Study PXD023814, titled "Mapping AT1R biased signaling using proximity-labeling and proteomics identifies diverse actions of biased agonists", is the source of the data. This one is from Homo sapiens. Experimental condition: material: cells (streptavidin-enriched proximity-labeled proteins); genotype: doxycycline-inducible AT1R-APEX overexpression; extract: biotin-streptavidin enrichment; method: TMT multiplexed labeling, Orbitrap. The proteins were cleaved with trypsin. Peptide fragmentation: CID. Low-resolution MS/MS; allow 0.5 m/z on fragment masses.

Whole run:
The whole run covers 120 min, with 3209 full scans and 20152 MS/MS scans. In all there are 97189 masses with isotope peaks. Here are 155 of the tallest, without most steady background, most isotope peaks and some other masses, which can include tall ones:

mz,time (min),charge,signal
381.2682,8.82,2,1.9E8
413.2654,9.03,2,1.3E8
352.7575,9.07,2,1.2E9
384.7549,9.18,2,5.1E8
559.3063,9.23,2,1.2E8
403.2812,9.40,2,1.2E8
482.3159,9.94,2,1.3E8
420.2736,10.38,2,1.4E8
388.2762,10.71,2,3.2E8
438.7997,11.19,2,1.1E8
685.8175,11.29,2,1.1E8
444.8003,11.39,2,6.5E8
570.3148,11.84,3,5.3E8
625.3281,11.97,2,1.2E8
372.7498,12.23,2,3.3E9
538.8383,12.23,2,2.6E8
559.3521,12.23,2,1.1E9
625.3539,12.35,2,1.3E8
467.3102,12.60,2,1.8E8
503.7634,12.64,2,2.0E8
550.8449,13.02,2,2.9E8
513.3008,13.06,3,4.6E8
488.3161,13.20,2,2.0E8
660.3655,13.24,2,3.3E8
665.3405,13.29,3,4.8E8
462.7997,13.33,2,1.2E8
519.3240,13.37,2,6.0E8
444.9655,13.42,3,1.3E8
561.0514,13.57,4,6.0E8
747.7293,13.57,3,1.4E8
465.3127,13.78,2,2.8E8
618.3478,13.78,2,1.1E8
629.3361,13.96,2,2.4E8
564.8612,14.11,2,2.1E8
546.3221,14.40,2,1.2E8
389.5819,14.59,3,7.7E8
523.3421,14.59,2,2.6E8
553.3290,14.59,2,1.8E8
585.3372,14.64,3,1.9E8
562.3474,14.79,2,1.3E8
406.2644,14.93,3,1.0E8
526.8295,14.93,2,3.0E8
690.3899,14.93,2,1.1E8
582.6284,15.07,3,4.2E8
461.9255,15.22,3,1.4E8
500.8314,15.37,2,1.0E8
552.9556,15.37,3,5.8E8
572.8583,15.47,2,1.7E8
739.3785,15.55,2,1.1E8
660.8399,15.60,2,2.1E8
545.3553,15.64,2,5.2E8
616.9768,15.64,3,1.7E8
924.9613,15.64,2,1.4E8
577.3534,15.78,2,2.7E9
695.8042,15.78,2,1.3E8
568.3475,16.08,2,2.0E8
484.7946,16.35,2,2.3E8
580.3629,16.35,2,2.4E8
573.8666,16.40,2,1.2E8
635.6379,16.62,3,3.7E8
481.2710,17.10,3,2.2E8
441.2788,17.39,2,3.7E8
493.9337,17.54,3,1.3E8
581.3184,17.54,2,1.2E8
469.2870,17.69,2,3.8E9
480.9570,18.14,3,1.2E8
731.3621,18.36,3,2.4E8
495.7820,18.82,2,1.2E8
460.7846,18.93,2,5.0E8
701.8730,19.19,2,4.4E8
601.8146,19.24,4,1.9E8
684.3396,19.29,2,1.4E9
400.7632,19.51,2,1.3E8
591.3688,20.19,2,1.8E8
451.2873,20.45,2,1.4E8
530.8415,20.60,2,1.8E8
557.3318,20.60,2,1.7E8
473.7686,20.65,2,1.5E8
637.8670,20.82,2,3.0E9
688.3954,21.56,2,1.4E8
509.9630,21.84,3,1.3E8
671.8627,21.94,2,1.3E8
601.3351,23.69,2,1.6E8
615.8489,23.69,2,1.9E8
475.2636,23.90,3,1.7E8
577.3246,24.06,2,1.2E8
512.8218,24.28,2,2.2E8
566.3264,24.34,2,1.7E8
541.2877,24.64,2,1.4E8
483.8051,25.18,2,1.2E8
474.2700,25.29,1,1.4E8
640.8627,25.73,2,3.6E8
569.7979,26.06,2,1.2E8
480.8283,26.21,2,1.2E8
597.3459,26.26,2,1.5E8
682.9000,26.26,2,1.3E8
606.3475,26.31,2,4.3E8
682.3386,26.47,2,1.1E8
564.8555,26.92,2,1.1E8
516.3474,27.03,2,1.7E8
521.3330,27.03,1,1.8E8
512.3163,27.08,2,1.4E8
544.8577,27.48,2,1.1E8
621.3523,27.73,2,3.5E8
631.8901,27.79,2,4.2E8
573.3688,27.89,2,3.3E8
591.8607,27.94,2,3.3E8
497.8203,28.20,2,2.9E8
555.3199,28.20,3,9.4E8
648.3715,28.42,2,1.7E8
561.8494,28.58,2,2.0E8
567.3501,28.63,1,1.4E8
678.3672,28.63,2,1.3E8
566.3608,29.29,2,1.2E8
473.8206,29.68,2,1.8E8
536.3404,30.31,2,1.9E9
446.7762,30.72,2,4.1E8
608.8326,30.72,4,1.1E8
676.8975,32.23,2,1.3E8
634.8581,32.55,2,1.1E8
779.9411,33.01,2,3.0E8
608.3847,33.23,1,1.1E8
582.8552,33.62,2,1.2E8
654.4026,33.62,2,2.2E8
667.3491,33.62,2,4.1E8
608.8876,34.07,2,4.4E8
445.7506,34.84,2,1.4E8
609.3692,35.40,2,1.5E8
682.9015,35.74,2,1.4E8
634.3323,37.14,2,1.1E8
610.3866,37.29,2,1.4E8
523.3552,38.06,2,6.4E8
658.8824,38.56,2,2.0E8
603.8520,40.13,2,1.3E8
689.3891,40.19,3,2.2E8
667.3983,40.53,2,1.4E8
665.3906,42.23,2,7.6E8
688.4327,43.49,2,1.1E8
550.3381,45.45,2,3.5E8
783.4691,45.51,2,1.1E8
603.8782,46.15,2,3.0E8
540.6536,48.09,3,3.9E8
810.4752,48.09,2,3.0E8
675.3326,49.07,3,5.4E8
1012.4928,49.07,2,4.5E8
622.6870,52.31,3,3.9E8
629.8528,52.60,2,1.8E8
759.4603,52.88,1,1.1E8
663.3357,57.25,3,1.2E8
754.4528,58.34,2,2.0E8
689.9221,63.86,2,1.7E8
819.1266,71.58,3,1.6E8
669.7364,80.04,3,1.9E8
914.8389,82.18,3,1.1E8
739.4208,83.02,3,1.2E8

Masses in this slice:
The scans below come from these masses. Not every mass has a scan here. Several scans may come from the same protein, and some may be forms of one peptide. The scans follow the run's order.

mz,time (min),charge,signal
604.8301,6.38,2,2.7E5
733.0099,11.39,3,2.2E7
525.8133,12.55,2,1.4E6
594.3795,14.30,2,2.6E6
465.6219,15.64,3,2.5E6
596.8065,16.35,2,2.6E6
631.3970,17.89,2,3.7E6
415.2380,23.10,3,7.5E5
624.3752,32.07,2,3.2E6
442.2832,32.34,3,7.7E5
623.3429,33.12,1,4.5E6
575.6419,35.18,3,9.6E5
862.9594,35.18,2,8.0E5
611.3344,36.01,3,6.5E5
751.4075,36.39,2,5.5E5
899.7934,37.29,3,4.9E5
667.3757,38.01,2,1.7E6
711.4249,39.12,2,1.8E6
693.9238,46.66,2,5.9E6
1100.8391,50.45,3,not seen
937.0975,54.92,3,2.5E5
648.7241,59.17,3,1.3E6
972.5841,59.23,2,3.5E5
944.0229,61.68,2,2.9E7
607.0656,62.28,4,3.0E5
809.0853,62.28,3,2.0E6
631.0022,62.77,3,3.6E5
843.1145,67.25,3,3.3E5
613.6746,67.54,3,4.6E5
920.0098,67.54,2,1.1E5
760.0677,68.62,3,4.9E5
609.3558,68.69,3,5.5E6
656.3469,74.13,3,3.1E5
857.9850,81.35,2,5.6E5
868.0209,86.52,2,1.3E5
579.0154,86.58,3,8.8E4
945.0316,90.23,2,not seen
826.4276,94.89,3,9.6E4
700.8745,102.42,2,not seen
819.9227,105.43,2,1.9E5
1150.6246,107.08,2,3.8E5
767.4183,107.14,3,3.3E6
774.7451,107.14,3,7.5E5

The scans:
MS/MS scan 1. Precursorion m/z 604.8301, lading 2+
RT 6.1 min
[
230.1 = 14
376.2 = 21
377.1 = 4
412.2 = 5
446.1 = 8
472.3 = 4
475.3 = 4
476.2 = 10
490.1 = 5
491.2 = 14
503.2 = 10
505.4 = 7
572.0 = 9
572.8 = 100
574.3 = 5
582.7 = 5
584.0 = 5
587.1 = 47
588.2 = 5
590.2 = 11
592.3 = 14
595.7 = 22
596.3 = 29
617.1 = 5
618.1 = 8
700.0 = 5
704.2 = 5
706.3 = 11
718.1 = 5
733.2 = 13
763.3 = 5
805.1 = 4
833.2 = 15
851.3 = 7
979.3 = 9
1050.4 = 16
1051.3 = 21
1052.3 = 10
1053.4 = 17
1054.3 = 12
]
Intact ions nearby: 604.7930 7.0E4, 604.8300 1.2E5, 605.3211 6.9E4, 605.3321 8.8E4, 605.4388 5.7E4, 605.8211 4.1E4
Marked peaks: 376.2 (y1+ +K[TMT6plex]); 505.4 (y2+ +E); 706.3 (y5+ +SGG); 503.2 (b3+ +[TMT6plex]-GSE); 590.2 (b4+ +S); 704.2 (b6+ +GG); 833.2 (b7+ +E); 475.3 (a3+); 595.7 (prec-H2O++); 377.1 (y1+ M+1)
Candidate: [TMT6plex]-GSESGGEK[TMT6plex] - probable

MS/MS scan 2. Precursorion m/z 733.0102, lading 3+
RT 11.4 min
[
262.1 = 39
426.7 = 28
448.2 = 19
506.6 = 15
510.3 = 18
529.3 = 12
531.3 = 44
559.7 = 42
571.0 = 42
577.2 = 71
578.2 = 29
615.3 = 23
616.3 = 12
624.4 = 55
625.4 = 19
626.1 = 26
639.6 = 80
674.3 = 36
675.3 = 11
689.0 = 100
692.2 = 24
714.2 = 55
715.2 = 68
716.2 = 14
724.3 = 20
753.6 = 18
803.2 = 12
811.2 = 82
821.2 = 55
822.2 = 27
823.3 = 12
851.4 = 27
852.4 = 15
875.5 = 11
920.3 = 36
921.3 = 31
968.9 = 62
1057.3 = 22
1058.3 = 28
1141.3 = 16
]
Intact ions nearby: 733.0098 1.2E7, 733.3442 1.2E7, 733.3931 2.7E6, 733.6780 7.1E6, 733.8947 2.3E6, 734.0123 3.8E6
Marked peaks: 262.1 (y2+ +SR); 448.2 (y4+ +GE); 577.2 (y5+ +E); 692.2 (y6+ +D); 821.2 (y7+ +E); 920.3 (y8+ +V); 1057.3 (y9+ +H); 529.3 (y9++); 615.3 (b4+); 714.2 (b5+ +V); 851.4 (b6+ +H); 506.6 (b7++ +C[Carbamidomethyl]); 571.0 (b8++ +E); 639.6 (b9++ +H); 689.0 (b10++ +V); 753.6 (b11++ +E); 811.2 (b12++ +D); 875.5 (b13++ +E); 968.9 (b15++ +GE); 803.2 (y7-H2O+); 510.3 (b3-H2O+); 426.7 (b6++ or b9+++); 578.2 (y5+ M+1); 616.3 (b4+ M+1); 822.2 (y7+ M+1); 852.4 (b6+ M+1)
Candidate: [TMT6plex]-ALNSVHC[Carbamidomethyl]EHVEDEGESR - confident

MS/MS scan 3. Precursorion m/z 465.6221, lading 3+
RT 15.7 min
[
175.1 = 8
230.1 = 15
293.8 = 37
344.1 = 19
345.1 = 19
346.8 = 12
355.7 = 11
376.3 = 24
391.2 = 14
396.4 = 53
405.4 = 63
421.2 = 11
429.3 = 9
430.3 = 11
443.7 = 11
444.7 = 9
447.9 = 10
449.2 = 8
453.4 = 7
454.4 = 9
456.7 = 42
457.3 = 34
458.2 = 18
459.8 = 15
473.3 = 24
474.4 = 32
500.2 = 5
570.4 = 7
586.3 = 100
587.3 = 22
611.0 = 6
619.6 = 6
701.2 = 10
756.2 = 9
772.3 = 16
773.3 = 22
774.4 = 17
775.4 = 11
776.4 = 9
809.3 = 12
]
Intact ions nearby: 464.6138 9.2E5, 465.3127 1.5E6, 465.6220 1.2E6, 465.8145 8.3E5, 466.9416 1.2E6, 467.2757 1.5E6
Marked peaks: 376.3 (y1+ +K[TMT6plex]); 586.3 (y3+ +PL); 344.1 (b2+ +[TMT6plex]-GG); 809.3 (b6+); 405.4 (b6++); 453.4 (y6-H2O++); 396.4 (b6-H2O++); 459.8 (prec-H2O+++); 587.3 (y3+ M+1)
Candidate: [TMT6plex]-GGQLHSPLK[TMT6plex] - likely

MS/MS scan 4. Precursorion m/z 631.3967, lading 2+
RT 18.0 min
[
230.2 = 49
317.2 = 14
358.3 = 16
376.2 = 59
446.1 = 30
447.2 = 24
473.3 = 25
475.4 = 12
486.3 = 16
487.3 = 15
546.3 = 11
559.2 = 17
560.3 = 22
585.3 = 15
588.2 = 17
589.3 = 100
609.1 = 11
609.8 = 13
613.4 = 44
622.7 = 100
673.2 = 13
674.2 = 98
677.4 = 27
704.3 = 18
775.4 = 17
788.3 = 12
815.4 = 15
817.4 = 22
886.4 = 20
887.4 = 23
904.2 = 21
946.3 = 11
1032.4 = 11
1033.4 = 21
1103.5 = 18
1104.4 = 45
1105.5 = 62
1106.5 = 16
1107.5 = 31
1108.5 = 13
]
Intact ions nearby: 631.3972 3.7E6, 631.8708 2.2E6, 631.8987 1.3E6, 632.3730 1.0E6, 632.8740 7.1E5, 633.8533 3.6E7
Marked peaks: 376.2 (y1+ +K[TMT6plex]); 677.4 (y4+ +STL); 358.3 (b1+ +[TMT6plex]-Q); 486.3 (b2+ +Q); 585.3 (b3+ +V); 886.4 (b6+ +STL); 887.4 (y6-NH3+); 622.7 (prec-H2O++)
Candidate: [TMT6plex]-QQVSTLK[TMT6plex] - unlikely

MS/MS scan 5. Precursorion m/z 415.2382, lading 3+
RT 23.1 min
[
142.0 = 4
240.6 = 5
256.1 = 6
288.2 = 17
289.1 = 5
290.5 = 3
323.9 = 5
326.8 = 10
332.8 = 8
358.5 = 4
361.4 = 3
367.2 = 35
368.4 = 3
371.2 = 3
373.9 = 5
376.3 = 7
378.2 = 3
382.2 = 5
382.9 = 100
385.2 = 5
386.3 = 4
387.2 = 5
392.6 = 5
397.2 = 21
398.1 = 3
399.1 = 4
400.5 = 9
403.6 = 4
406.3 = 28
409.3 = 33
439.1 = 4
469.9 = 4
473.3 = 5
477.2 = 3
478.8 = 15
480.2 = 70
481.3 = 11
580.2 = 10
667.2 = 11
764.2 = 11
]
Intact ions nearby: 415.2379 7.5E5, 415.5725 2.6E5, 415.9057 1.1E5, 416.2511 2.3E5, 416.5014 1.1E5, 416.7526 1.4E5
Marked peaks: 288.2 (y2+ +LR); 580.2 (y4+ +YE); 290.5 (y4++); 667.2 (y5+ +S); 764.2 (y6+ +P); 382.9 (y6++); 439.1 (y7++ +L); 367.2 (b1+ +[TMT6plex]-H); 480.2 (b2+ +L); 240.6 (b2++); 332.8 (b4++ +PS); 478.8 (b6++ +YE); 399.1 (y3-H2O+); 409.3 (prec-H2O+++); 368.4 (b1+ M+1); 481.3 (b2+ M+1)
Candidate: [TMT6plex]-HLPSYELR - confident

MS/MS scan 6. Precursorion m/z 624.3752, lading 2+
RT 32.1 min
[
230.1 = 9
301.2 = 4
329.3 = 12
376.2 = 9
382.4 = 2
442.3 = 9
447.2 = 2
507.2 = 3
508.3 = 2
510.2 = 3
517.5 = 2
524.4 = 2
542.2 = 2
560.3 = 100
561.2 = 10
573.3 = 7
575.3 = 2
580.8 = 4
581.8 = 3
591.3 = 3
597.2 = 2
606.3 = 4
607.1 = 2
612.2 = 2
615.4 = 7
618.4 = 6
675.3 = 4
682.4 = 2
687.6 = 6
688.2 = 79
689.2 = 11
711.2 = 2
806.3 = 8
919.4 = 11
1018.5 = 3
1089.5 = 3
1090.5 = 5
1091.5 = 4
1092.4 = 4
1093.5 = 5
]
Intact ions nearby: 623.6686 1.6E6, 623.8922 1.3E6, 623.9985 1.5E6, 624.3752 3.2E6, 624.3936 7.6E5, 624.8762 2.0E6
Marked peaks: 376.2 (y1+ +K[TMT6plex]); 560.3 (y3+ +PS); 675.3 (y4+ +D); 919.4 (y6+ +IM); 329.3 (b1+ +[TMT6plex]-V); 442.3 (b2+ +I); 573.3 (b3+ +M); 688.2 (b4+ +D); 542.2 (y3-H2O+); 301.2 (a1+); 615.4 (prec-H2O++); 561.2 (y3+ M+1); 689.2 (b4+ M+1)
Candidate: [TMT6plex]-VIMDPSK[TMT6plex] - confident

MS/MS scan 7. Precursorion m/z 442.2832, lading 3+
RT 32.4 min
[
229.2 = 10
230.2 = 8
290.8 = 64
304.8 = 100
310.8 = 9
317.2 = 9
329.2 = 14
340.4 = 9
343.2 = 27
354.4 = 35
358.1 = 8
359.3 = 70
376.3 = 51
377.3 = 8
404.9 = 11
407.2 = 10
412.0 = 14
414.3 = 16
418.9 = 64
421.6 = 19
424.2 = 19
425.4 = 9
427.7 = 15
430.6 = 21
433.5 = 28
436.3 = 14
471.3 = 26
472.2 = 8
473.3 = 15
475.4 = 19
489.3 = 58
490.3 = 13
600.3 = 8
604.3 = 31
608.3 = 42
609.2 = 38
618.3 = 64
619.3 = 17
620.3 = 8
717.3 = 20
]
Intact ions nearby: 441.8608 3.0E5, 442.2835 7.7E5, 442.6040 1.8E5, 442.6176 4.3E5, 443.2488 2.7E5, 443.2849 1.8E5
Marked peaks: 376.3 (y1+ +K[TMT6plex]); 489.3 (y2+ +L); 618.3 (y3+ +E); 717.3 (y4+ +V); 359.3 (y4++); 427.7 (y5++ +H); 358.1 (b1+ +[TMT6plex]-Q); 471.3 (b2+ +L); 608.3 (b3+ +H); 304.8 (b3++); 354.4 (b4++ +V); 418.9 (b5++ +E); 600.3 (y3-H2O+); 475.4 (b6++ or y6-H2O++); 436.3 (prec-H2O+++); 377.3 (y1+ M+1); 490.3 (y2+ M+1); 619.3 (y3+ M+1)
Candidate: [TMT6plex]-QLHVELK[TMT6plex] - confident

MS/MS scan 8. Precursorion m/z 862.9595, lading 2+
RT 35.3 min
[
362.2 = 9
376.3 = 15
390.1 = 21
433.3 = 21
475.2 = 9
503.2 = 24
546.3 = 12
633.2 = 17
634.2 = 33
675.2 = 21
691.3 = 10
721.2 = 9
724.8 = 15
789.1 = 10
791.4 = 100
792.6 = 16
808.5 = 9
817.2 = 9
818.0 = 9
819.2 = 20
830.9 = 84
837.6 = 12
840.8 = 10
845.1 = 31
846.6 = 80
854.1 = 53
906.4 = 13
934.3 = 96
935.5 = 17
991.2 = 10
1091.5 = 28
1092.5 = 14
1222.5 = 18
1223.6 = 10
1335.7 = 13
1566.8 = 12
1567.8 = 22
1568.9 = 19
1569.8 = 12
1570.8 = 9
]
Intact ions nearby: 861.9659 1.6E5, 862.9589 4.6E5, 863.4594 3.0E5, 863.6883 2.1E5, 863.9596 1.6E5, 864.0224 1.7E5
Marked peaks: 376.3 (y1+ +K[TMT6plex]); 433.3 (y2+ +G); 546.3 (y3+ +L); 633.2 (y4+ +S); 791.4 (y6+ +GT); 906.4 (y7+ +D); 1091.5 (y9+ +GQ); 1222.5 (y10+ +M); 1335.7 (y11+ +I); 390.1 (b1+ +[TMT6plex]-C[Carbamidomethyl]); 503.2 (b2+ +I); 634.2 (b3+ +M); 691.3 (b4+ +G); 819.2 (b5+ +Q); 934.3 (b6+ +D); 991.2 (b7+ +G); 362.2 (a1+); 475.2 (a2+); 854.1 (prec-H2O++); 935.5 (b6+ M+1); 1223.6 (y10+ M+1)
Candidate: [TMT6plex]-C[Carbamidomethyl]IMGQDGTSLGK[TMT6plex] - confident

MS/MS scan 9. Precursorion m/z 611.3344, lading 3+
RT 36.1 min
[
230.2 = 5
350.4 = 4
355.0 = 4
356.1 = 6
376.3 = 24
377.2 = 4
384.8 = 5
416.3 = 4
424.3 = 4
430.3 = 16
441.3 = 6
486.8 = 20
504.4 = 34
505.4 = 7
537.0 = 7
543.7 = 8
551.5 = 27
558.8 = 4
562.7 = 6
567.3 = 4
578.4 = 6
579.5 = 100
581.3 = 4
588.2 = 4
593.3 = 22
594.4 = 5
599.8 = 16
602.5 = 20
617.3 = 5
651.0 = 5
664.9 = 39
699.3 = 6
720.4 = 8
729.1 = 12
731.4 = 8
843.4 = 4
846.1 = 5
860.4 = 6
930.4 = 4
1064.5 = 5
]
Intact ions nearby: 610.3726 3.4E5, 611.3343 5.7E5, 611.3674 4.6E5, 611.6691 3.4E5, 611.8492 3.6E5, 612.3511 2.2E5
Marked peaks: 376.3 (y1+ +K[TMT6plex]); 504.4 (y2+ +Q); 617.3 (y3+ +L); 731.4 (y4+ +N); 860.4 (y5+ +E); 567.3 (y7++ +C[Carbamidomethyl]I); 424.3 (b2+ +[TMT6plex]-GH); 699.3 (b4+ +QF); 430.3 (b5++ +C[Carbamidomethyl]); 486.8 (b6++ +I); 551.5 (b7++ +E); 664.9 (b9++ +NL); 729.1 (b10++ +Q); 843.4 (y5-NH3+); 377.2 (y1+ M+1); 505.4 (y2+ M+1)
Candidate: [TMT6plex]-GHQFC[Carbamidomethyl]IENLQK[TMT6plex] - confident

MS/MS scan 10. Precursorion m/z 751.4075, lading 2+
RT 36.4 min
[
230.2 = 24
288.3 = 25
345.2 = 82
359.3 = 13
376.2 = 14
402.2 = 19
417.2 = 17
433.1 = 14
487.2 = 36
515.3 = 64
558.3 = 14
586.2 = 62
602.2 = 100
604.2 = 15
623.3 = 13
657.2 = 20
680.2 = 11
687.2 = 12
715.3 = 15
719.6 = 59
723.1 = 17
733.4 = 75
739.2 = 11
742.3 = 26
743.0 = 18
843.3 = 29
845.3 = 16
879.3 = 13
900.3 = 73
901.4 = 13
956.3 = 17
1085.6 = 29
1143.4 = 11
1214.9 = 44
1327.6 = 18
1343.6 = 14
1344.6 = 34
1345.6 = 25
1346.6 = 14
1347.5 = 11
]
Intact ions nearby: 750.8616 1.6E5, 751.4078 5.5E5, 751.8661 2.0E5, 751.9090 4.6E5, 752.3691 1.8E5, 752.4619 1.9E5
Marked peaks: 288.3 (y2+ +LR); 417.2 (y3+ +E); 900.3 (y7+); 1143.4 (y9+ +QD); 359.3 (b1+ +[TMT6plex]-E); 487.2 (b2+ +Q); 602.2 (b3+ +D); 715.3 (b4+ +L); 843.3 (b5+ +Q); 956.3 (b6+ +L); 1085.6 (b7+ +E); 1327.6 (b9+ +EL); 687.2 (a4+); 742.3 (prec-H2O++); 901.4 (y7+ M+1)
Candidate: [TMT6plex]-EQDLQLEELR - confident

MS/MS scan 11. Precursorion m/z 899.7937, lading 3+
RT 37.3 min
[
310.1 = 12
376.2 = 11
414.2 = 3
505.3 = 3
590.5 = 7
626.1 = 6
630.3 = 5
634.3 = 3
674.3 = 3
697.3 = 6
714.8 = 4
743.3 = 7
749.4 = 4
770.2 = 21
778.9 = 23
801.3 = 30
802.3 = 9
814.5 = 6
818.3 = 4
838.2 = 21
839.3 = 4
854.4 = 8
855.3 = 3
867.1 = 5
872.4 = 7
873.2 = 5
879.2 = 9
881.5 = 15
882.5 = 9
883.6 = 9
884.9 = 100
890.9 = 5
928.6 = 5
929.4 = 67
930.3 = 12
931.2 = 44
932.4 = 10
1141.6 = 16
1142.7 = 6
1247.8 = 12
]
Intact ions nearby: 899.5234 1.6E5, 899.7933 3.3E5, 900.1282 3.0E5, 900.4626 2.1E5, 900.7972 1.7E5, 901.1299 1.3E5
Marked peaks: 376.2 (y1+ +K[TMT6plex]); 505.3 (y2+ +E); 634.3 (y3+ +E); 714.8 (y10++); 778.9 (y11++ +Q); 884.9 (y13++ +PD); 414.2 (b2+ +[TMT6plex]-LA); 630.3 (b4+ +SE); 743.3 (b5+ +L); 814.5 (b6+ +A); 929.4 (b7+ +D); 1141.6 (b9+ +PD); 930.3 (b7+ M+1)
Candidate: [TMT6plex]-LASELADPDQPREDPAEEEK[TMT6plex] - confident

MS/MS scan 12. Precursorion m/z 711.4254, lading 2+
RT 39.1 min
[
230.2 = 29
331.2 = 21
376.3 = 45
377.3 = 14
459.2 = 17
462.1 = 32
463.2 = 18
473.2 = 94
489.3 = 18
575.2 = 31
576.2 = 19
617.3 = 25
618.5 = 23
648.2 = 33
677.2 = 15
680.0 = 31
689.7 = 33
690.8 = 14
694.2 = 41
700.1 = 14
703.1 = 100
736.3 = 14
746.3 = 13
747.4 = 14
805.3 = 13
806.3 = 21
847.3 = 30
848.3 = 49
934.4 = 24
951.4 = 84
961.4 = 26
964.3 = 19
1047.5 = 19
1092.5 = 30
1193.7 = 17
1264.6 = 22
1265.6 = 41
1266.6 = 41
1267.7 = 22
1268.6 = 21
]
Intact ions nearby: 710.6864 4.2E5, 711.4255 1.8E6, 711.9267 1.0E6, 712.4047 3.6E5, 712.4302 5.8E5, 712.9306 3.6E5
Marked peaks: 376.3 (y1+ +K[TMT6plex]); 489.3 (y2+ +L); 617.3 (y3+ +Q); 746.3 (y4+ +E); 847.3 (y5+ +T); 331.2 (b1+ +[TMT6plex]-T); 462.1 (b2+ +M); 575.2 (b3+ +I); 805.3 (b5+ +TE); 377.3 (y1+ M+1)
Candidate: [TMT6plex]-TMITEQLK[TMT6plex] - confident

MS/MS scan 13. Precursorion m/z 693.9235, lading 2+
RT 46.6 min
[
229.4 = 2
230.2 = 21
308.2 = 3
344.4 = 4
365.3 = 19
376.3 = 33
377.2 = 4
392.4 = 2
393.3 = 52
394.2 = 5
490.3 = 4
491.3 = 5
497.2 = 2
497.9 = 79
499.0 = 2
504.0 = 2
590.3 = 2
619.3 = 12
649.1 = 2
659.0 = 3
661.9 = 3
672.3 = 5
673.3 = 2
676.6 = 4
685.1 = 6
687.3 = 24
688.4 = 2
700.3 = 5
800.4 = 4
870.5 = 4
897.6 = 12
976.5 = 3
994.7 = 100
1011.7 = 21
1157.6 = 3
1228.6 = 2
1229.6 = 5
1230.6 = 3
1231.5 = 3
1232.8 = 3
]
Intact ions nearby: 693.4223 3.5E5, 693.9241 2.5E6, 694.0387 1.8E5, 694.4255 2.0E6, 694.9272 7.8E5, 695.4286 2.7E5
Marked peaks: 376.3 (y1+ +K[TMT6plex]); 491.3 (y2+ +D); 590.3 (y3+ +V); 687.3 (y4+ +P); 344.4 (y4++); 800.4 (y5+ +L); 897.6 (y6+ +P); 994.7 (y7+ +P); 497.9 (y7++); 393.3 (b1+ +[TMT6plex]-Y); 490.3 (b2+ +P); 700.3 (b4+ +PL); 1011.7 (b7+ +PVD); 976.5 (y7-H2O+); 365.3 (a1+); 672.3 (a4+); 685.1 (prec-H2O++); 377.2 (y1+ M+1); 394.2 (b1+ M+1); 688.4 (y4+ M+1)
Candidate: [TMT6plex]-YPPLPVDK[TMT6plex] - confident

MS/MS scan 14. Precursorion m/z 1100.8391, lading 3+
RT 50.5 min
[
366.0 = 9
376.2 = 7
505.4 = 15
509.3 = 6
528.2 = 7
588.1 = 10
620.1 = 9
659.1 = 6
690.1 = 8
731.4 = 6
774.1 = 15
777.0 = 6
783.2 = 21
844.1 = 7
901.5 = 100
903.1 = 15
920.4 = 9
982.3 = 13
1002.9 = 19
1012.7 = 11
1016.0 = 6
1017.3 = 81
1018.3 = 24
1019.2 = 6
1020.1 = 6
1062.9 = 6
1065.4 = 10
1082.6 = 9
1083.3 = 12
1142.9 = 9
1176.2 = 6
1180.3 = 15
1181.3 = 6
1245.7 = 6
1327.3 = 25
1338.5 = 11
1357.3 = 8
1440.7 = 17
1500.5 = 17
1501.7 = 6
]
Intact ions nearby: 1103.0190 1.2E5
Marked peaks: 376.2 (y1+ +K[TMT6plex]); 505.4 (y2+ +E); 620.1 (y3+ +D); 783.2 (y4+ +Y); 920.4 (y5+ +H); 1357.3 (y20++); 588.1 (b3+ +[TMT6plex]-NED); 659.1 (b4+ +A); 774.1 (b5+ +D); 903.1 (b6+ +E); 1180.3 (b8+ +NY); 1327.3 (b9+ +F); 1440.7 (b10+ +I); 1017.3 (y6+ or b7+); 1142.9 (y16++ or b17++); 1181.3 (b8+ M+1)
Candidate: [TMT6plex]-NEDADENYFINEEDENLPHYDEK[TMT6plex] - confident

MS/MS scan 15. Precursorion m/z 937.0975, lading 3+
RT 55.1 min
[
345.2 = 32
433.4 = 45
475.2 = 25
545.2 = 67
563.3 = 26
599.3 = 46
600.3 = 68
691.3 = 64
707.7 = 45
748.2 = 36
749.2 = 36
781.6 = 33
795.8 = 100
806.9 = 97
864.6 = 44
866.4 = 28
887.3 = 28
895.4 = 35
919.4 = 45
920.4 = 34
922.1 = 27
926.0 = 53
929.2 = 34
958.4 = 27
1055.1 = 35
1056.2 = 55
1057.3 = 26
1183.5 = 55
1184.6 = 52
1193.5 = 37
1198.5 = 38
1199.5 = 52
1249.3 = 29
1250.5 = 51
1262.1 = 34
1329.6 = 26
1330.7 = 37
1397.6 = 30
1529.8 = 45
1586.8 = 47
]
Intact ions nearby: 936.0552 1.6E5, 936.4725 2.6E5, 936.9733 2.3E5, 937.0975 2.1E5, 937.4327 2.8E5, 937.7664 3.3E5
Marked peaks: 475.2 (y4+); 748.2 (y6+ +SW); 895.4 (y7+ +F); 1055.1 (y8+ +C[Carbamidomethyl]); 1249.3 (y10+ +GH); 599.3 (b5+); 433.4 (b7++ +HE); 1198.5 (b10+ +FAD); 707.7 (b12++ +SQ); 958.4 (b16++)
Candidate: [TMT6plex]-AAGGLHEFADSQFGHC[Carbamidomethyl]FSWGENR - probable

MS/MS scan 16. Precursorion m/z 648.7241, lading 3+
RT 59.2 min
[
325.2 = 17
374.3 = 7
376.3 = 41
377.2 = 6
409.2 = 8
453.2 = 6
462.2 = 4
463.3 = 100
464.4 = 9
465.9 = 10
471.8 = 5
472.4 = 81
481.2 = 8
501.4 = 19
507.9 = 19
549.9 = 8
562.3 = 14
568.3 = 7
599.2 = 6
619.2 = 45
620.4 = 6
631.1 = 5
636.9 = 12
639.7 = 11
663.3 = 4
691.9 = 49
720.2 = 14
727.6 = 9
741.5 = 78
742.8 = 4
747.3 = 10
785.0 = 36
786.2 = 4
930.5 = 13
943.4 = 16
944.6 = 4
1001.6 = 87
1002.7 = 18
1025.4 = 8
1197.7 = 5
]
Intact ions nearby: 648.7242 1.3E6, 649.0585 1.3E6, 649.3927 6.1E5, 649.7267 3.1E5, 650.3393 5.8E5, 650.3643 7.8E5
Marked peaks: 376.3 (y1+ +K[TMT6plex]); 463.3 (y2+ +S); 562.3 (y3+ +V); 619.2 (y4+ +G); 747.3 (y5+ +Q); 374.3 (y5++); 943.4 (y7+ +PV); 472.4 (y7++); 507.9 (y8++ +A); 720.2 (b4+); 409.2 (b5++ +P); 930.5 (b6+ +L); 465.9 (b6++); 1001.6 (b7+ +A); 501.4 (b7++); 549.9 (b8++ +P); 1197.7 (b9+ +V); 599.2 (b9++); 663.3 (b10++ +Q); 691.9 (b11++ +G); 741.5 (b12++ +V); 785.0 (b13++ +S); 377.2 (y1+ M+1); 464.4 (y2+ M+1); 944.6 (y7+ M+1); 1002.7 (b7+ M+1)
Candidate: [TMT6plex]-VVYEPLAPVQGVSK[TMT6plex] - confident

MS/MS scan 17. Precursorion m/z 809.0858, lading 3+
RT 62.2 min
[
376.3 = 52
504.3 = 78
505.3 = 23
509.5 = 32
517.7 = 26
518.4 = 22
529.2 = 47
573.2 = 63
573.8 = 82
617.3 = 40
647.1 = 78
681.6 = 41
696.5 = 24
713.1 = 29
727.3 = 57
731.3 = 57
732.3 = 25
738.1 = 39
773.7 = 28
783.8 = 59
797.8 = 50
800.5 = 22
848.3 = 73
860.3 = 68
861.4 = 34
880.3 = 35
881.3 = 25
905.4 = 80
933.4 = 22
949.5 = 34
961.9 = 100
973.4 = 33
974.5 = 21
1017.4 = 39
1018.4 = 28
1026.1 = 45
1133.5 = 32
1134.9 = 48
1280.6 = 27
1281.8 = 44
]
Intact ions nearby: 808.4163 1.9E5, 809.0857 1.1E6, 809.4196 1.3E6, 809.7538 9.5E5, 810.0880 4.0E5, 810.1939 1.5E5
Against scan 9, this peptide measures about 593.25 Da heavier. Shared peaks include scan 9's y1+, y2+, y3+, y4+ and y5+. Shifted by that mass, divided by the ion's charge: that scan's b2+ to 1017.4 (b7+ here), b5++ to 727.3 (b10++ here), b6++ to 783.8 (b11++ here), b7++ to 848.3 (b12++ here), b9++ to 961.9 (b14++ here).
Marked peaks: 376.3 (y1+ +K[TMT6plex]); 504.3 (y2+ +Q); 617.3 (y3+ +L); 731.3 (y4+ +N); 860.3 (y5+ +E); 973.4 (y6+ +I); 1133.5 (y7+ +C[Carbamidomethyl]); 1280.6 (y8+ +F); 773.7 (y10++ +HQ); 949.5 (y13++ +MYG); 529.2 (b3+ +[TMT6plex]-AID); 880.3 (b6+ +MYG); 1017.4 (b7+ +H); 509.5 (b7++); 573.2 (b8++ +Q); 647.1 (b9++ +F); 727.3 (b10++ +C[Carbamidomethyl]); 783.8 (b11++ +I); 848.3 (b12++ +E); 905.4 (b13++ +N); 961.9 (b14++ +L); 505.3 (y2+ M+1); 732.3 (y4+ M+1); 861.4 (y5+ M+1); 881.3 (b6+ M+1); 974.5 (y6+ M+1); 1018.4 (b7+ M+1)
Candidate: [TMT6plex]-AIDMYGHQFC[Carbamidomethyl]IENLQK[TMT6plex] - confident

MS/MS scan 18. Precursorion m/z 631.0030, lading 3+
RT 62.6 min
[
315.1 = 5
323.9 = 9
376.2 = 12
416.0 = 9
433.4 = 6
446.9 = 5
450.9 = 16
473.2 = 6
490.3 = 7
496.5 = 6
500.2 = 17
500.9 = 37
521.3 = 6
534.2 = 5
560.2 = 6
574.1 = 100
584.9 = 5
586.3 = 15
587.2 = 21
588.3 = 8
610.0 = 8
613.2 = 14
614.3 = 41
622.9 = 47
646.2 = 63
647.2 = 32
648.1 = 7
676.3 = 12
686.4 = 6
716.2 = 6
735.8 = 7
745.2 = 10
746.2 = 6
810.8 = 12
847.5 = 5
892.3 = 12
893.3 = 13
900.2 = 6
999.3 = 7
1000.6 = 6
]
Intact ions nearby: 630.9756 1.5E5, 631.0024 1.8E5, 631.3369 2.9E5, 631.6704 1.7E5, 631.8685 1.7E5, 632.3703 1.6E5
Marked peaks: 646.2 (y6+); 745.2 (y7+ +V); 892.3 (y8+ +F); 446.9 (y8++); 560.2 (y10++ +QV); 586.3 (b3+ +[TMT6plex]-EVQ); 900.2 (b5+ +WQ); 999.3 (b6+ +V); 500.2 (b6++); 574.1 (b7++ +F); 622.9 (b8++ +V); 614.3 (b8-H2O++); 647.2 (y6+ M+1); 746.2 (y7+ M+1)
Candidate: [TMT6plex]-EVQWQVFVPSAESR - probable

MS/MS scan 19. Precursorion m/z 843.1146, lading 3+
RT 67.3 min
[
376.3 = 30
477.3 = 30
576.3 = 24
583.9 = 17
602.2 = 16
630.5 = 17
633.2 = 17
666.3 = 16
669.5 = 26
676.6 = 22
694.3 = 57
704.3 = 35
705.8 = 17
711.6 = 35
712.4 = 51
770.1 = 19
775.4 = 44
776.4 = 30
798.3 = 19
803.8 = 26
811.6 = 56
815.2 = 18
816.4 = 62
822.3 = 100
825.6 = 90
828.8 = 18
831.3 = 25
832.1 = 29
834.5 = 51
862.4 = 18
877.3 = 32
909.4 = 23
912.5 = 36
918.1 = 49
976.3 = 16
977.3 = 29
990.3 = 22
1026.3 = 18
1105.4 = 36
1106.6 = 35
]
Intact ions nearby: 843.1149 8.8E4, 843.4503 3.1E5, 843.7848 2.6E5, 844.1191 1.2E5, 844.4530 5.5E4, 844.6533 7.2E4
Marked peaks: 376.3 (y1+ +K[TMT6plex]); 477.3 (y2+ +T); 576.3 (y3+ +V); 704.3 (y4+ +Q); 775.4 (y5+ +A); 630.5 (y9++); 711.6 (y10++ +Y); 583.9 (y13+++ +VLN[Deamidated]); 877.3 (b6+); 990.3 (b7+ +L); 1105.4 (b8+ +N[Deamidated]); 976.3 (b15++); 1026.3 (b16++ +V); 912.5 (y6+ or b14++)
Candidate: [TMT6plex]-SDMNTVLN[Deamidated]YIFSHAQVTK[TMT6plex] - likely or [TMT6plex]-SDMN[Deamidated]TVLNYIFSHAQVTK[TMT6plex] - unlikely
The fragments leave the site open.

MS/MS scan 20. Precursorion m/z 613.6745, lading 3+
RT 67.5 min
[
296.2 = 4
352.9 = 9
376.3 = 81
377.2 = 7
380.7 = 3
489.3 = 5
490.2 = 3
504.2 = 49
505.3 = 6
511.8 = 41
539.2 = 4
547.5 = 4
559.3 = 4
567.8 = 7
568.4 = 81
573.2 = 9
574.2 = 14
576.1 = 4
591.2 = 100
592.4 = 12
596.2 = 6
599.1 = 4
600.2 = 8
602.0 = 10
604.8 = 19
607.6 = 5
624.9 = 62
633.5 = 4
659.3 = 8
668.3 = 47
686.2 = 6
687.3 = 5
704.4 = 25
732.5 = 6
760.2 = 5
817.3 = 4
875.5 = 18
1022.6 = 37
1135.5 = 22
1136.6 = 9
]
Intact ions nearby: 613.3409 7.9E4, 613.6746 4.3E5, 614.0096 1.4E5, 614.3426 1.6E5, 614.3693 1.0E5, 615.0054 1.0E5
Marked peaks: 376.3 (y1+ +K[TMT6plex]); 504.2 (y2+ +Q); 591.2 (y3+ +S); 296.2 (y3++); 704.4 (y4+ +I); 352.9 (y4++); 817.3 (y5+ +L); 760.2 (b5+); 875.5 (b6+ +D); 1022.6 (b7+ +F); 511.8 (b7++); 1135.5 (b8+ +L); 568.4 (b8++); 624.9 (b9++ +I); 668.3 (b10++ +S); 573.2 (y3-H2O+); 574.2 (y3-NH3+); 559.3 (b8-H2O++); 659.3 (b10-H2O++); 377.2 (y1+ M+1); 505.3 (y2+ M+1); 592.4 (y3+ M+1); 1136.6 (b8+ M+1)
Candidate: [TMT6plex]-C[Carbamidomethyl]GVDVDFLISQK[TMT6plex] - confident

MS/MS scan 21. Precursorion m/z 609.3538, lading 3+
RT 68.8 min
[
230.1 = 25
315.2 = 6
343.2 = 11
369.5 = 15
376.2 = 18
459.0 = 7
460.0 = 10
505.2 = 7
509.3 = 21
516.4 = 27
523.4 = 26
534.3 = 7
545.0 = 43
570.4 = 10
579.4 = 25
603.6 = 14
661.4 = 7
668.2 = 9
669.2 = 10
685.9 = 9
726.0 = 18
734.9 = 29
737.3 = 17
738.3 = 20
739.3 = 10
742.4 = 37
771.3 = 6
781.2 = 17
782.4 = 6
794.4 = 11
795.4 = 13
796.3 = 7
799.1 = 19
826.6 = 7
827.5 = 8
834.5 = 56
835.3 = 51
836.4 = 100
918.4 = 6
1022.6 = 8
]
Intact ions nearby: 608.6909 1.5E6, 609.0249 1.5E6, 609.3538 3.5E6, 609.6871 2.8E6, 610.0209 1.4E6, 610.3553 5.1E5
Marked peaks: 376.2 (y1+ +K[TMT6plex]); 505.2 (y2+ +E); 668.2 (y3+ +Y); 781.2 (y4+ +L); 579.4 (y7++ +PQE[Cation:Na]); 685.9 (y9++ +NV); 742.4 (y10++ +L); 343.2 (b1+ +[TMT6plex]-I); 570.4 (b3+ +LN); 669.2 (b4+ +V); 523.4 (b7++ +PQE[Cation:Na]); 661.4 (b9++ +LY); 726.0 (b10++ +E); 315.2 (a1+); 603.6 (prec-H2O+++); 782.4 (y4+ M+1)
Candidate: [TMT6plex]-ILNVPQELYEK[TMT6plex] + a sodium ion in place of a proton (+21.982 Da) (site open) - probable

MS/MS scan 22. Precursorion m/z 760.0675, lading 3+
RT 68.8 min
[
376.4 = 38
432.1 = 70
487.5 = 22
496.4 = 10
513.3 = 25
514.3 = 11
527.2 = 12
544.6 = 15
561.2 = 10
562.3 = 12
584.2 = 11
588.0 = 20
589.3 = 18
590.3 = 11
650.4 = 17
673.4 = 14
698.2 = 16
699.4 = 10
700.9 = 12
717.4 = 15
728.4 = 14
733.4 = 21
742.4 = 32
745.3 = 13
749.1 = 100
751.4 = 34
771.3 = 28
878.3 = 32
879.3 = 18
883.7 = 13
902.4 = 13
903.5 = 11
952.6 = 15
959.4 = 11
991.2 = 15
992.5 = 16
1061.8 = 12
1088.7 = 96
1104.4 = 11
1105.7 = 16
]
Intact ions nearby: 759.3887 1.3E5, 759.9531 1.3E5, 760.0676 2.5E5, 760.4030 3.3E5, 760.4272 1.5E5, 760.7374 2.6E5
Marked peaks: 376.4 (y1+ +K[TMT6plex]); 513.3 (y2+ +H); 584.2 (y3+ +A); 698.2 (y4+ +N); 902.4 (y6+ +GF); 544.6 (y8++ +GQ); 588.0 (y9++ +S); 700.9 (y11++ +LL); 878.3 (b6+); 991.2 (b7+ +L); 1104.4 (b8+ +L); 717.4 (b12++); 883.7 (b15++ +FNA); 745.3 (b5-H2O+); 514.3 (y2+ M+1); 879.3 (b6+ M+1)
Candidate: [TMT6plex]-AADFEDLLSGQGFNAHK[TMT6plex] - confident

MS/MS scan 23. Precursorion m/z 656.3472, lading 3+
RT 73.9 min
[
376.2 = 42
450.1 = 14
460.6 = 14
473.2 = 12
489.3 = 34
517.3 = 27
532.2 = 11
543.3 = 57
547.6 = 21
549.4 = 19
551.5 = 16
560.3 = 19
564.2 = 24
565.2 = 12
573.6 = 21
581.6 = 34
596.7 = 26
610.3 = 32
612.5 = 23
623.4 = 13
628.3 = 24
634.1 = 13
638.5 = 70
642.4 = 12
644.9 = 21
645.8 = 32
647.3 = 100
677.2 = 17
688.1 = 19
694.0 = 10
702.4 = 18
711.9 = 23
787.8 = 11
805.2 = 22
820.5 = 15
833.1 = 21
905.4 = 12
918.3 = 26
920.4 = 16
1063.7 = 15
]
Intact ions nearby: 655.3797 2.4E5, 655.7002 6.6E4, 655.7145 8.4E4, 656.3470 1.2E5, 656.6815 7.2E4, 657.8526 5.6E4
Marked peaks: 450.1 (y3+ +FQR); 564.2 (y4+ +N); 677.2 (y5+ +I); 805.2 (y7+ +GA); 638.5 (y11++); 787.8 (y14++ +MAP); 920.4 (b6+); 517.3 (b7++ +L); 581.6 (b8++ +E); 610.3 (b9++ +G); 645.8 (b10++ +A); 702.4 (b11++ +I); 833.1 (b13++ +NF); 565.2 (y4+ M+1)
Candidate: [TMT6plex]-YMAPEVLEGAINFQR - confident

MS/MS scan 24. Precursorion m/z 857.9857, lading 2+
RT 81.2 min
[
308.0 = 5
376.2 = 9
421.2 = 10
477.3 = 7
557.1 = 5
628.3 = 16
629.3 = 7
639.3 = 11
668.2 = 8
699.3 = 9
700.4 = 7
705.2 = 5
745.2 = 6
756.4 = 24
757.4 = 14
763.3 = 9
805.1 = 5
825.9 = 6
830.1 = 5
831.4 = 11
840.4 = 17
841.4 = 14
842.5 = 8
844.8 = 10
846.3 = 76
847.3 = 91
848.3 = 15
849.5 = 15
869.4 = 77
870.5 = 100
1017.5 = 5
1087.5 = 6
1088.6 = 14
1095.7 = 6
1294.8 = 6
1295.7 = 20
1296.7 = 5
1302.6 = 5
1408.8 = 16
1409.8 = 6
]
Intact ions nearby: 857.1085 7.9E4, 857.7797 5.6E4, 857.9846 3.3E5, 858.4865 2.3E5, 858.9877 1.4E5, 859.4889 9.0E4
Marked peaks: 308.0 (y2+ +EC[Carbamidomethyl]); 421.2 (y3+ +I); 846.3 (y7+); 1087.5 (y10+ +AGI); 628.3 (b4+); 699.3 (b5+ +A); 756.4 (b6+ +G); 869.4 (b7+ +I); 1294.8 (b11+); 629.3 (b4+ M+1); 757.4 (b6+ M+1)
Candidate: [TMT6plex]-AITIAGIPQSIIEC[Carbamidomethyl] - likely

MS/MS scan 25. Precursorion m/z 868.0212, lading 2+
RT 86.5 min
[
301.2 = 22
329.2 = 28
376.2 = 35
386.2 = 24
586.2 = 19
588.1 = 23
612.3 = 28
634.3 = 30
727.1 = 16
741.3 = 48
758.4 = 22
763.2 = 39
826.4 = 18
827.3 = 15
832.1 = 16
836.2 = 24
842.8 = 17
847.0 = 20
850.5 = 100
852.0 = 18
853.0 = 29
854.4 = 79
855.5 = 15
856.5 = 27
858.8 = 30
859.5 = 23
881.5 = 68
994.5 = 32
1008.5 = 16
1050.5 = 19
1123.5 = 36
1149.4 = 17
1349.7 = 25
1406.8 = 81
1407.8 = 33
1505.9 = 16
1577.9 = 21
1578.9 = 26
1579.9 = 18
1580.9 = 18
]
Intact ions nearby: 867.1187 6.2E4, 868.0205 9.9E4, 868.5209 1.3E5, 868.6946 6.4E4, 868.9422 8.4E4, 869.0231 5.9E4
Marked peaks: 586.2 (y5+); 881.5 (y8+ +PVV); 994.5 (y9+ +L); 1123.5 (y10+ +E); 1349.7 (y12+ +PE); 1406.8 (y13+ +G); 329.2 (b1+ +[TMT6plex]-V); 386.2 (b2+ +G); 612.3 (b4+ +PE); 741.3 (b5+ +E); 854.4 (b6+ +L); 1050.5 (b8+ +PV); 1149.4 (b9+ +V); 836.2 (b6-H2O+); 301.2 (a1+); 826.4 (a6+); 858.8 (prec-H2O++); 855.5 (b6+ M+1); 1407.8 (y13+ M+1)
Candidate: [TMT6plex]-VGPEELPVVGQLLR - confident

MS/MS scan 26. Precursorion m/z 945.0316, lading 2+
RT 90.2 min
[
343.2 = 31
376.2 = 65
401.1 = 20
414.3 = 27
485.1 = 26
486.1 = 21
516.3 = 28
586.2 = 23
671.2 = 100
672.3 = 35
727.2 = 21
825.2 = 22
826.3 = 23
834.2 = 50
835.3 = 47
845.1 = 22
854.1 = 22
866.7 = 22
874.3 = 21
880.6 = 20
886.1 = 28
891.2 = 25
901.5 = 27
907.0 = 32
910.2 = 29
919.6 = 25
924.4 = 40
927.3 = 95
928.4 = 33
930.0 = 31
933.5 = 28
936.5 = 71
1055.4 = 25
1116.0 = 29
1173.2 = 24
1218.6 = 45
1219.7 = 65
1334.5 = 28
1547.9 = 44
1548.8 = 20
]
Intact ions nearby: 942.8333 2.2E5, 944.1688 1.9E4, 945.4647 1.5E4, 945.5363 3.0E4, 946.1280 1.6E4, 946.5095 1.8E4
Marked peaks: 401.1 (y3+ +ILR); 516.3 (y4+ +D); 1055.4 (y9+); 1218.6 (y10+ +Y); 343.2 (b1+ +[TMT6plex]-I); 414.3 (b2+ +A); 485.1 (b3+ +A); 671.2 (b5+ +AD); 834.2 (b6+ +Y); 727.2 (y6-NH3+); 919.6 (a7+); 672.3 (b5+ M+1)
Candidate: [TMT6plex]-IAAADYIPTVEDILR - confident

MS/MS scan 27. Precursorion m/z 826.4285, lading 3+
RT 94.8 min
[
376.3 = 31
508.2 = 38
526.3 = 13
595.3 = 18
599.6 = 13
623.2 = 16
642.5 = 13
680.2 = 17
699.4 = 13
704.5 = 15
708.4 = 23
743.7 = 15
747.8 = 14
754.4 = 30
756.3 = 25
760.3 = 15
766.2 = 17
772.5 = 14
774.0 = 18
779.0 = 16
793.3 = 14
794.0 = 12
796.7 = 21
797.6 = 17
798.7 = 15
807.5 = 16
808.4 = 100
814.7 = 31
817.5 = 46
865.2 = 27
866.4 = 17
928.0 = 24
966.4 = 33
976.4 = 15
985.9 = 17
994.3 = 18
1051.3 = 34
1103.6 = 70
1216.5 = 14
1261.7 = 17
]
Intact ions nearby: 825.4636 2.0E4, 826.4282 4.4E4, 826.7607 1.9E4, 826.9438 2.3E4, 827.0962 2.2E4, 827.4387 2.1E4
Marked peaks: 508.2 (y3+ +FWR); 623.2 (y4+ +D); 865.2 (y6+ +IE); 966.4 (y7+ +T); 1103.6 (y8+ +H); 1216.5 (y9+ +L); 595.3 (b3+ +[TMT6plex]-DSY); 708.4 (b4+ +I); 994.3 (b7+ +ASQ); 1051.3 (b8+ +G); 526.3 (b8++); 1261.7 (b10+ +PL); 756.3 (b12++ +LH); 928.0 (b15++ +TIE); 985.9 (b16++ +D); 680.2 (a4+); 976.4 (b7-H2O+ or b16-H2O++)
Candidate: [TMT6plex]-DSYIASQGPLLHTIEDFWR - confident

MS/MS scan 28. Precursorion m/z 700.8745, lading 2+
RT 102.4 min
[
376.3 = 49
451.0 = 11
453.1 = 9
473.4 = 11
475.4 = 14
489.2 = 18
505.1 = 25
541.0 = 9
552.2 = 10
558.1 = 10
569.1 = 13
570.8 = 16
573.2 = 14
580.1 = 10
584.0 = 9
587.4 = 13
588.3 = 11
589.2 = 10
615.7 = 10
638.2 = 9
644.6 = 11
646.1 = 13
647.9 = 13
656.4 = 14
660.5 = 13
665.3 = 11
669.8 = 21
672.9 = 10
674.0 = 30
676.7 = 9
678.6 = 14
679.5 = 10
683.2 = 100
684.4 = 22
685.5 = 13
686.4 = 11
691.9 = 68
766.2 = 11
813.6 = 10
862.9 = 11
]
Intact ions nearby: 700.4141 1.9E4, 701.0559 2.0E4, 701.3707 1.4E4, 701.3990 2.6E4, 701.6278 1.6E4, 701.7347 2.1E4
Marked peaks: nothing assigned
Candidate: no reliable match

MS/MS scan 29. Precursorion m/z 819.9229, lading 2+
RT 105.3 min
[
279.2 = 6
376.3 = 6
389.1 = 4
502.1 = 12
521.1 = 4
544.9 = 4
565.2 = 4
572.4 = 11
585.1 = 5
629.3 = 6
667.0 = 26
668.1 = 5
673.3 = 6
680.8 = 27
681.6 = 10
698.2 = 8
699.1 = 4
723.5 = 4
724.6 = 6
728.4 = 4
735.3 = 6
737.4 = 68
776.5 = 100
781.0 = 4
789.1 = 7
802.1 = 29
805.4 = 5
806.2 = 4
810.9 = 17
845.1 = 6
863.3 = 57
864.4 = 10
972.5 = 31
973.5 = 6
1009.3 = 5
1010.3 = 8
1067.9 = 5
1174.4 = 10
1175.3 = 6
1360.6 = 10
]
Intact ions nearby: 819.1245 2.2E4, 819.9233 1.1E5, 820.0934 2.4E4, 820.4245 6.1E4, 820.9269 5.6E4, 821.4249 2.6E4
Marked peaks: 279.2 (y2+ +LF); 667.0 (y5+ +SDW); 863.3 (y7+ +PV); 1010.3 (y8+ +F); 572.4 (b3+ +[TMT6plex]-DNL); 629.3 (b4+ +G); 776.5 (b5+ +F); 972.5 (b7+ +PV); 1174.4 (b9+ +SD); 1360.6 (b10+ +W); 810.9 (prec-H2O++); 668.1 (y5+ M+1); 864.4 (y7+ M+1); 973.5 (b7+ M+1); 1175.3 (b9+ M+1)
Candidate: [TMT6plex]-DNLGFPVSDWLF - confident

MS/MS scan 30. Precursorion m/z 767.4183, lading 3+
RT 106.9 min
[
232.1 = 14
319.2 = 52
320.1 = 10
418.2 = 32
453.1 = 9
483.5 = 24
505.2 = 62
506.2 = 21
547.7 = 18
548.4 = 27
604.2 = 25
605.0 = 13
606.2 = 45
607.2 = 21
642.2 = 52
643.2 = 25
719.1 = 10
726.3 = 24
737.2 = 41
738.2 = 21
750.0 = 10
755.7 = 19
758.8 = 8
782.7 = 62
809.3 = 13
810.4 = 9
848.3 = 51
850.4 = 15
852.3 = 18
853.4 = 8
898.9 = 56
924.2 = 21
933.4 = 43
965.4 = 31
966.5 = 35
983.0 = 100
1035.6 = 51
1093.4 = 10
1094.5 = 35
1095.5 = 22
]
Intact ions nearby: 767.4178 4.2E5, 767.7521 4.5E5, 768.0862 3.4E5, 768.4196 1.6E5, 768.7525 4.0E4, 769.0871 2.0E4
Marked peaks: 232.1 (y2+ +GR); 319.2 (y3+ +S); 418.2 (y4+ +V); 505.2 (y5+ +S); 606.2 (y6+ +T); 737.2 (y7+ +M); 850.4 (y8+ +I); 1093.4 (y10+ +QD); 642.2 (b4+); 852.3 (b6+ +PL); 1094.5 (b8+ +LE); 726.3 (b11++ +LQD); 782.7 (b12++ +I); 848.3 (b13++ +M); 898.9 (b14++ +T); 719.1 (y7-H2O+); 483.5 (y9++ or b7++); 547.7 (y10++ or b8++); 604.2 (b9++ or y11++); 965.4 (y9+ or b7+); 506.2 (y5+ M+1); 607.2 (y6+ M+1); 643.2 (b4+ M+1); 738.2 (y7+ M+1); 853.4 (b6+ M+1); 1095.5 (b8+ M+1)
Candidate: [TMT6plex]-DPSLPLLELQDIMTSVSGR - confident

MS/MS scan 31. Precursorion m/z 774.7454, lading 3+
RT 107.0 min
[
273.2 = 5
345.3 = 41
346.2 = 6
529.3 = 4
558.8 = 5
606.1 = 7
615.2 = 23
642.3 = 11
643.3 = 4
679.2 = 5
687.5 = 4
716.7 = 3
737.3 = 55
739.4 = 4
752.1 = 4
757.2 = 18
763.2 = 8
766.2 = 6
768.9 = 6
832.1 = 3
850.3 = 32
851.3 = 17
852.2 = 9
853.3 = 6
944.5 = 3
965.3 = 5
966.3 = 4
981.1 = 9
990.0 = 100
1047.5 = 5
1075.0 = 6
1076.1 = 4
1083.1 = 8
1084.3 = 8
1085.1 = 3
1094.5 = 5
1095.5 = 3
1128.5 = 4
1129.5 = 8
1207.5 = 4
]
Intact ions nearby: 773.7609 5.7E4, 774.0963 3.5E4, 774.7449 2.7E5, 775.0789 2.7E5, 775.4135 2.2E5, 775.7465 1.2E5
Marked peaks: nothing assigned
Candidate: no reliable match

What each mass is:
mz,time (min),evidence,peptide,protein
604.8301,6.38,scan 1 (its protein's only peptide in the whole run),[TMT6plex]-GSESGGEK[TMT6plex],SALL2 (rests on one peptide)
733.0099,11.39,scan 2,[TMT6plex]-ALNSVHC[Carbamidomethyl]EHVEDEGESR,ACACA
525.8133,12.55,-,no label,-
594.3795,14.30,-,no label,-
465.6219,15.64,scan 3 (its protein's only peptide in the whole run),[TMT6plex]-GGQLHSPLK[TMT6plex] (uncertain),"FAM209A, if the peptide is right (rests on one peptide)"
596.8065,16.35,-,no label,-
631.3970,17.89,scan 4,[TMT6plex]-QQVSTLK[TMT6plex] (only a guess),"USO1, if the peptide is right"
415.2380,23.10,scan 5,[TMT6plex]-HLPSYELR,ACACA (or a close relative)
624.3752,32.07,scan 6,[TMT6plex]-VIMDPSK[TMT6plex],ACACA
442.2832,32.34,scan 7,[TMT6plex]-QLHVELK[TMT6plex],PKN3
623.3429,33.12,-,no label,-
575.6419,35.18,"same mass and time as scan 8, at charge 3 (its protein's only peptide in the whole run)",[TMT6plex]-C[Carbamidomethyl]IMGQDGTSLGK[TMT6plex],SPTLC2 (rests on one peptide)
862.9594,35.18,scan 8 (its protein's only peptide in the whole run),[TMT6plex]-C[Carbamidomethyl]IMGQDGTSLGK[TMT6plex],SPTLC2 (rests on one peptide)
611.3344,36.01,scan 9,[TMT6plex]-GHQFC[Carbamidomethyl]IENLQK[TMT6plex],ACACA
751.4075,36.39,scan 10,[TMT6plex]-EQDLQLEELR,USO1
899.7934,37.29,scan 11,[TMT6plex]-LASELADPDQPREDPAEEEK[TMT6plex],SLC20A2
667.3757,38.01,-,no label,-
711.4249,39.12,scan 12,[TMT6plex]-TMITEQLK[TMT6plex],NRDC
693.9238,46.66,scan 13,[TMT6plex]-YPPLPVDK[TMT6plex],PTPRA
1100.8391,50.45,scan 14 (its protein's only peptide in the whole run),[TMT6plex]-NEDADENYFINEEDENLPHYDEK[TMT6plex],PIK3R3 (rests on one peptide)
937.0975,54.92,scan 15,[TMT6plex]-AAGGLHEFADSQFGHC[Carbamidomethyl]FSWGENR,ACACA
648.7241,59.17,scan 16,[TMT6plex]-VVYEPLAPVQGVSK[TMT6plex],SDK1
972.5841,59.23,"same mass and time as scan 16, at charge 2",[TMT6plex]-VVYEPLAPVQGVSK[TMT6plex],SDK1
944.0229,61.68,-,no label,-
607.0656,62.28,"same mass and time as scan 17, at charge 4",[TMT6plex]-AIDMYGHQFC[Carbamidomethyl]IENLQK[TMT6plex],ACACA
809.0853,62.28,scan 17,[TMT6plex]-AIDMYGHQFC[Carbamidomethyl]IENLQK[TMT6plex],ACACA
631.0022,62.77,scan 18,[TMT6plex]-EVQWQVFVPSAESR,NISCH
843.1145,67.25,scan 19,[TMT6plex]-SDMNTVLN[Deamidated]YIFSHAQVTK[TMT6plex] (site uncertain),ACACA
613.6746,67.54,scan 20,[TMT6plex]-C[Carbamidomethyl]GVDVDFLISQK[TMT6plex],SLC26A6
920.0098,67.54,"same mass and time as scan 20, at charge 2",[TMT6plex]-C[Carbamidomethyl]GVDVDFLISQK[TMT6plex],SLC26A6
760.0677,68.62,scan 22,[TMT6plex]-AADFEDLLSGQGFNAHK[TMT6plex],DNAJC6
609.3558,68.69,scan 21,"[TMT6plex]-ILNVPQELYEK[TMT6plex], carrying a sodium ion in place of a proton (+21.982 Da) at an undetermined site",ACACA
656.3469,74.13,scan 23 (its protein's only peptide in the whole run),[TMT6plex]-YMAPEVLEGAINFQR,ACVR2B (or a close relative) (rests on one peptide)
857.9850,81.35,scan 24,[TMT6plex]-AITIAGIPQSIIEC[Carbamidomethyl] (uncertain),"PCBP2, if the peptide is right"
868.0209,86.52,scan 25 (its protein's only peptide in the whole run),[TMT6plex]-VGPEELPVVGQLLR,TEX10 (rests on one peptide)
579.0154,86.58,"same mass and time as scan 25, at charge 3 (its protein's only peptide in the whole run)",[TMT6plex]-VGPEELPVVGQLLR,TEX10 (rests on one peptide)
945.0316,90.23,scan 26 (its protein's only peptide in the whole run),[TMT6plex]-IAAADYIPTVEDILR,GNAZ (rests on one peptide)
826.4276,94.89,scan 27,[TMT6plex]-DSYIASQGPLLHTIEDFWR,PTPRA
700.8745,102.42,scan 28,no label,-
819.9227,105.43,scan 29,[TMT6plex]-DNLGFPVSDWLF,ZMPSTE24
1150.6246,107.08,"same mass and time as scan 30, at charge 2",[TMT6plex]-DPSLPLLELQDIMTSVSGR,ACACA
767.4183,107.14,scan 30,[TMT6plex]-DPSLPLLELQDIMTSVSGR,ACACA
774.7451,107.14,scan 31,no label,-

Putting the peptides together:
- Scans 2, 5, 6, 9, 15, 17, 19, 21 and 30: 9 peptides of Acetyl-CoA carboxylase 1 (ACACA, Q13085). These scans cover residues 278-288, 545-567, 891-909, 1019-1036, 1089-1096, 1107-1122, 1481-1487 and 1763-1779 of its 2346 residues. 1 of the peptides could also come from a close relative.
- Scans 13 and 27: 2 peptides of Receptor-type tyrosine-protein phosphatase alpha (PTPRA, P18433). These scans cover residues 218-225 and 601-619 of its 802 residues.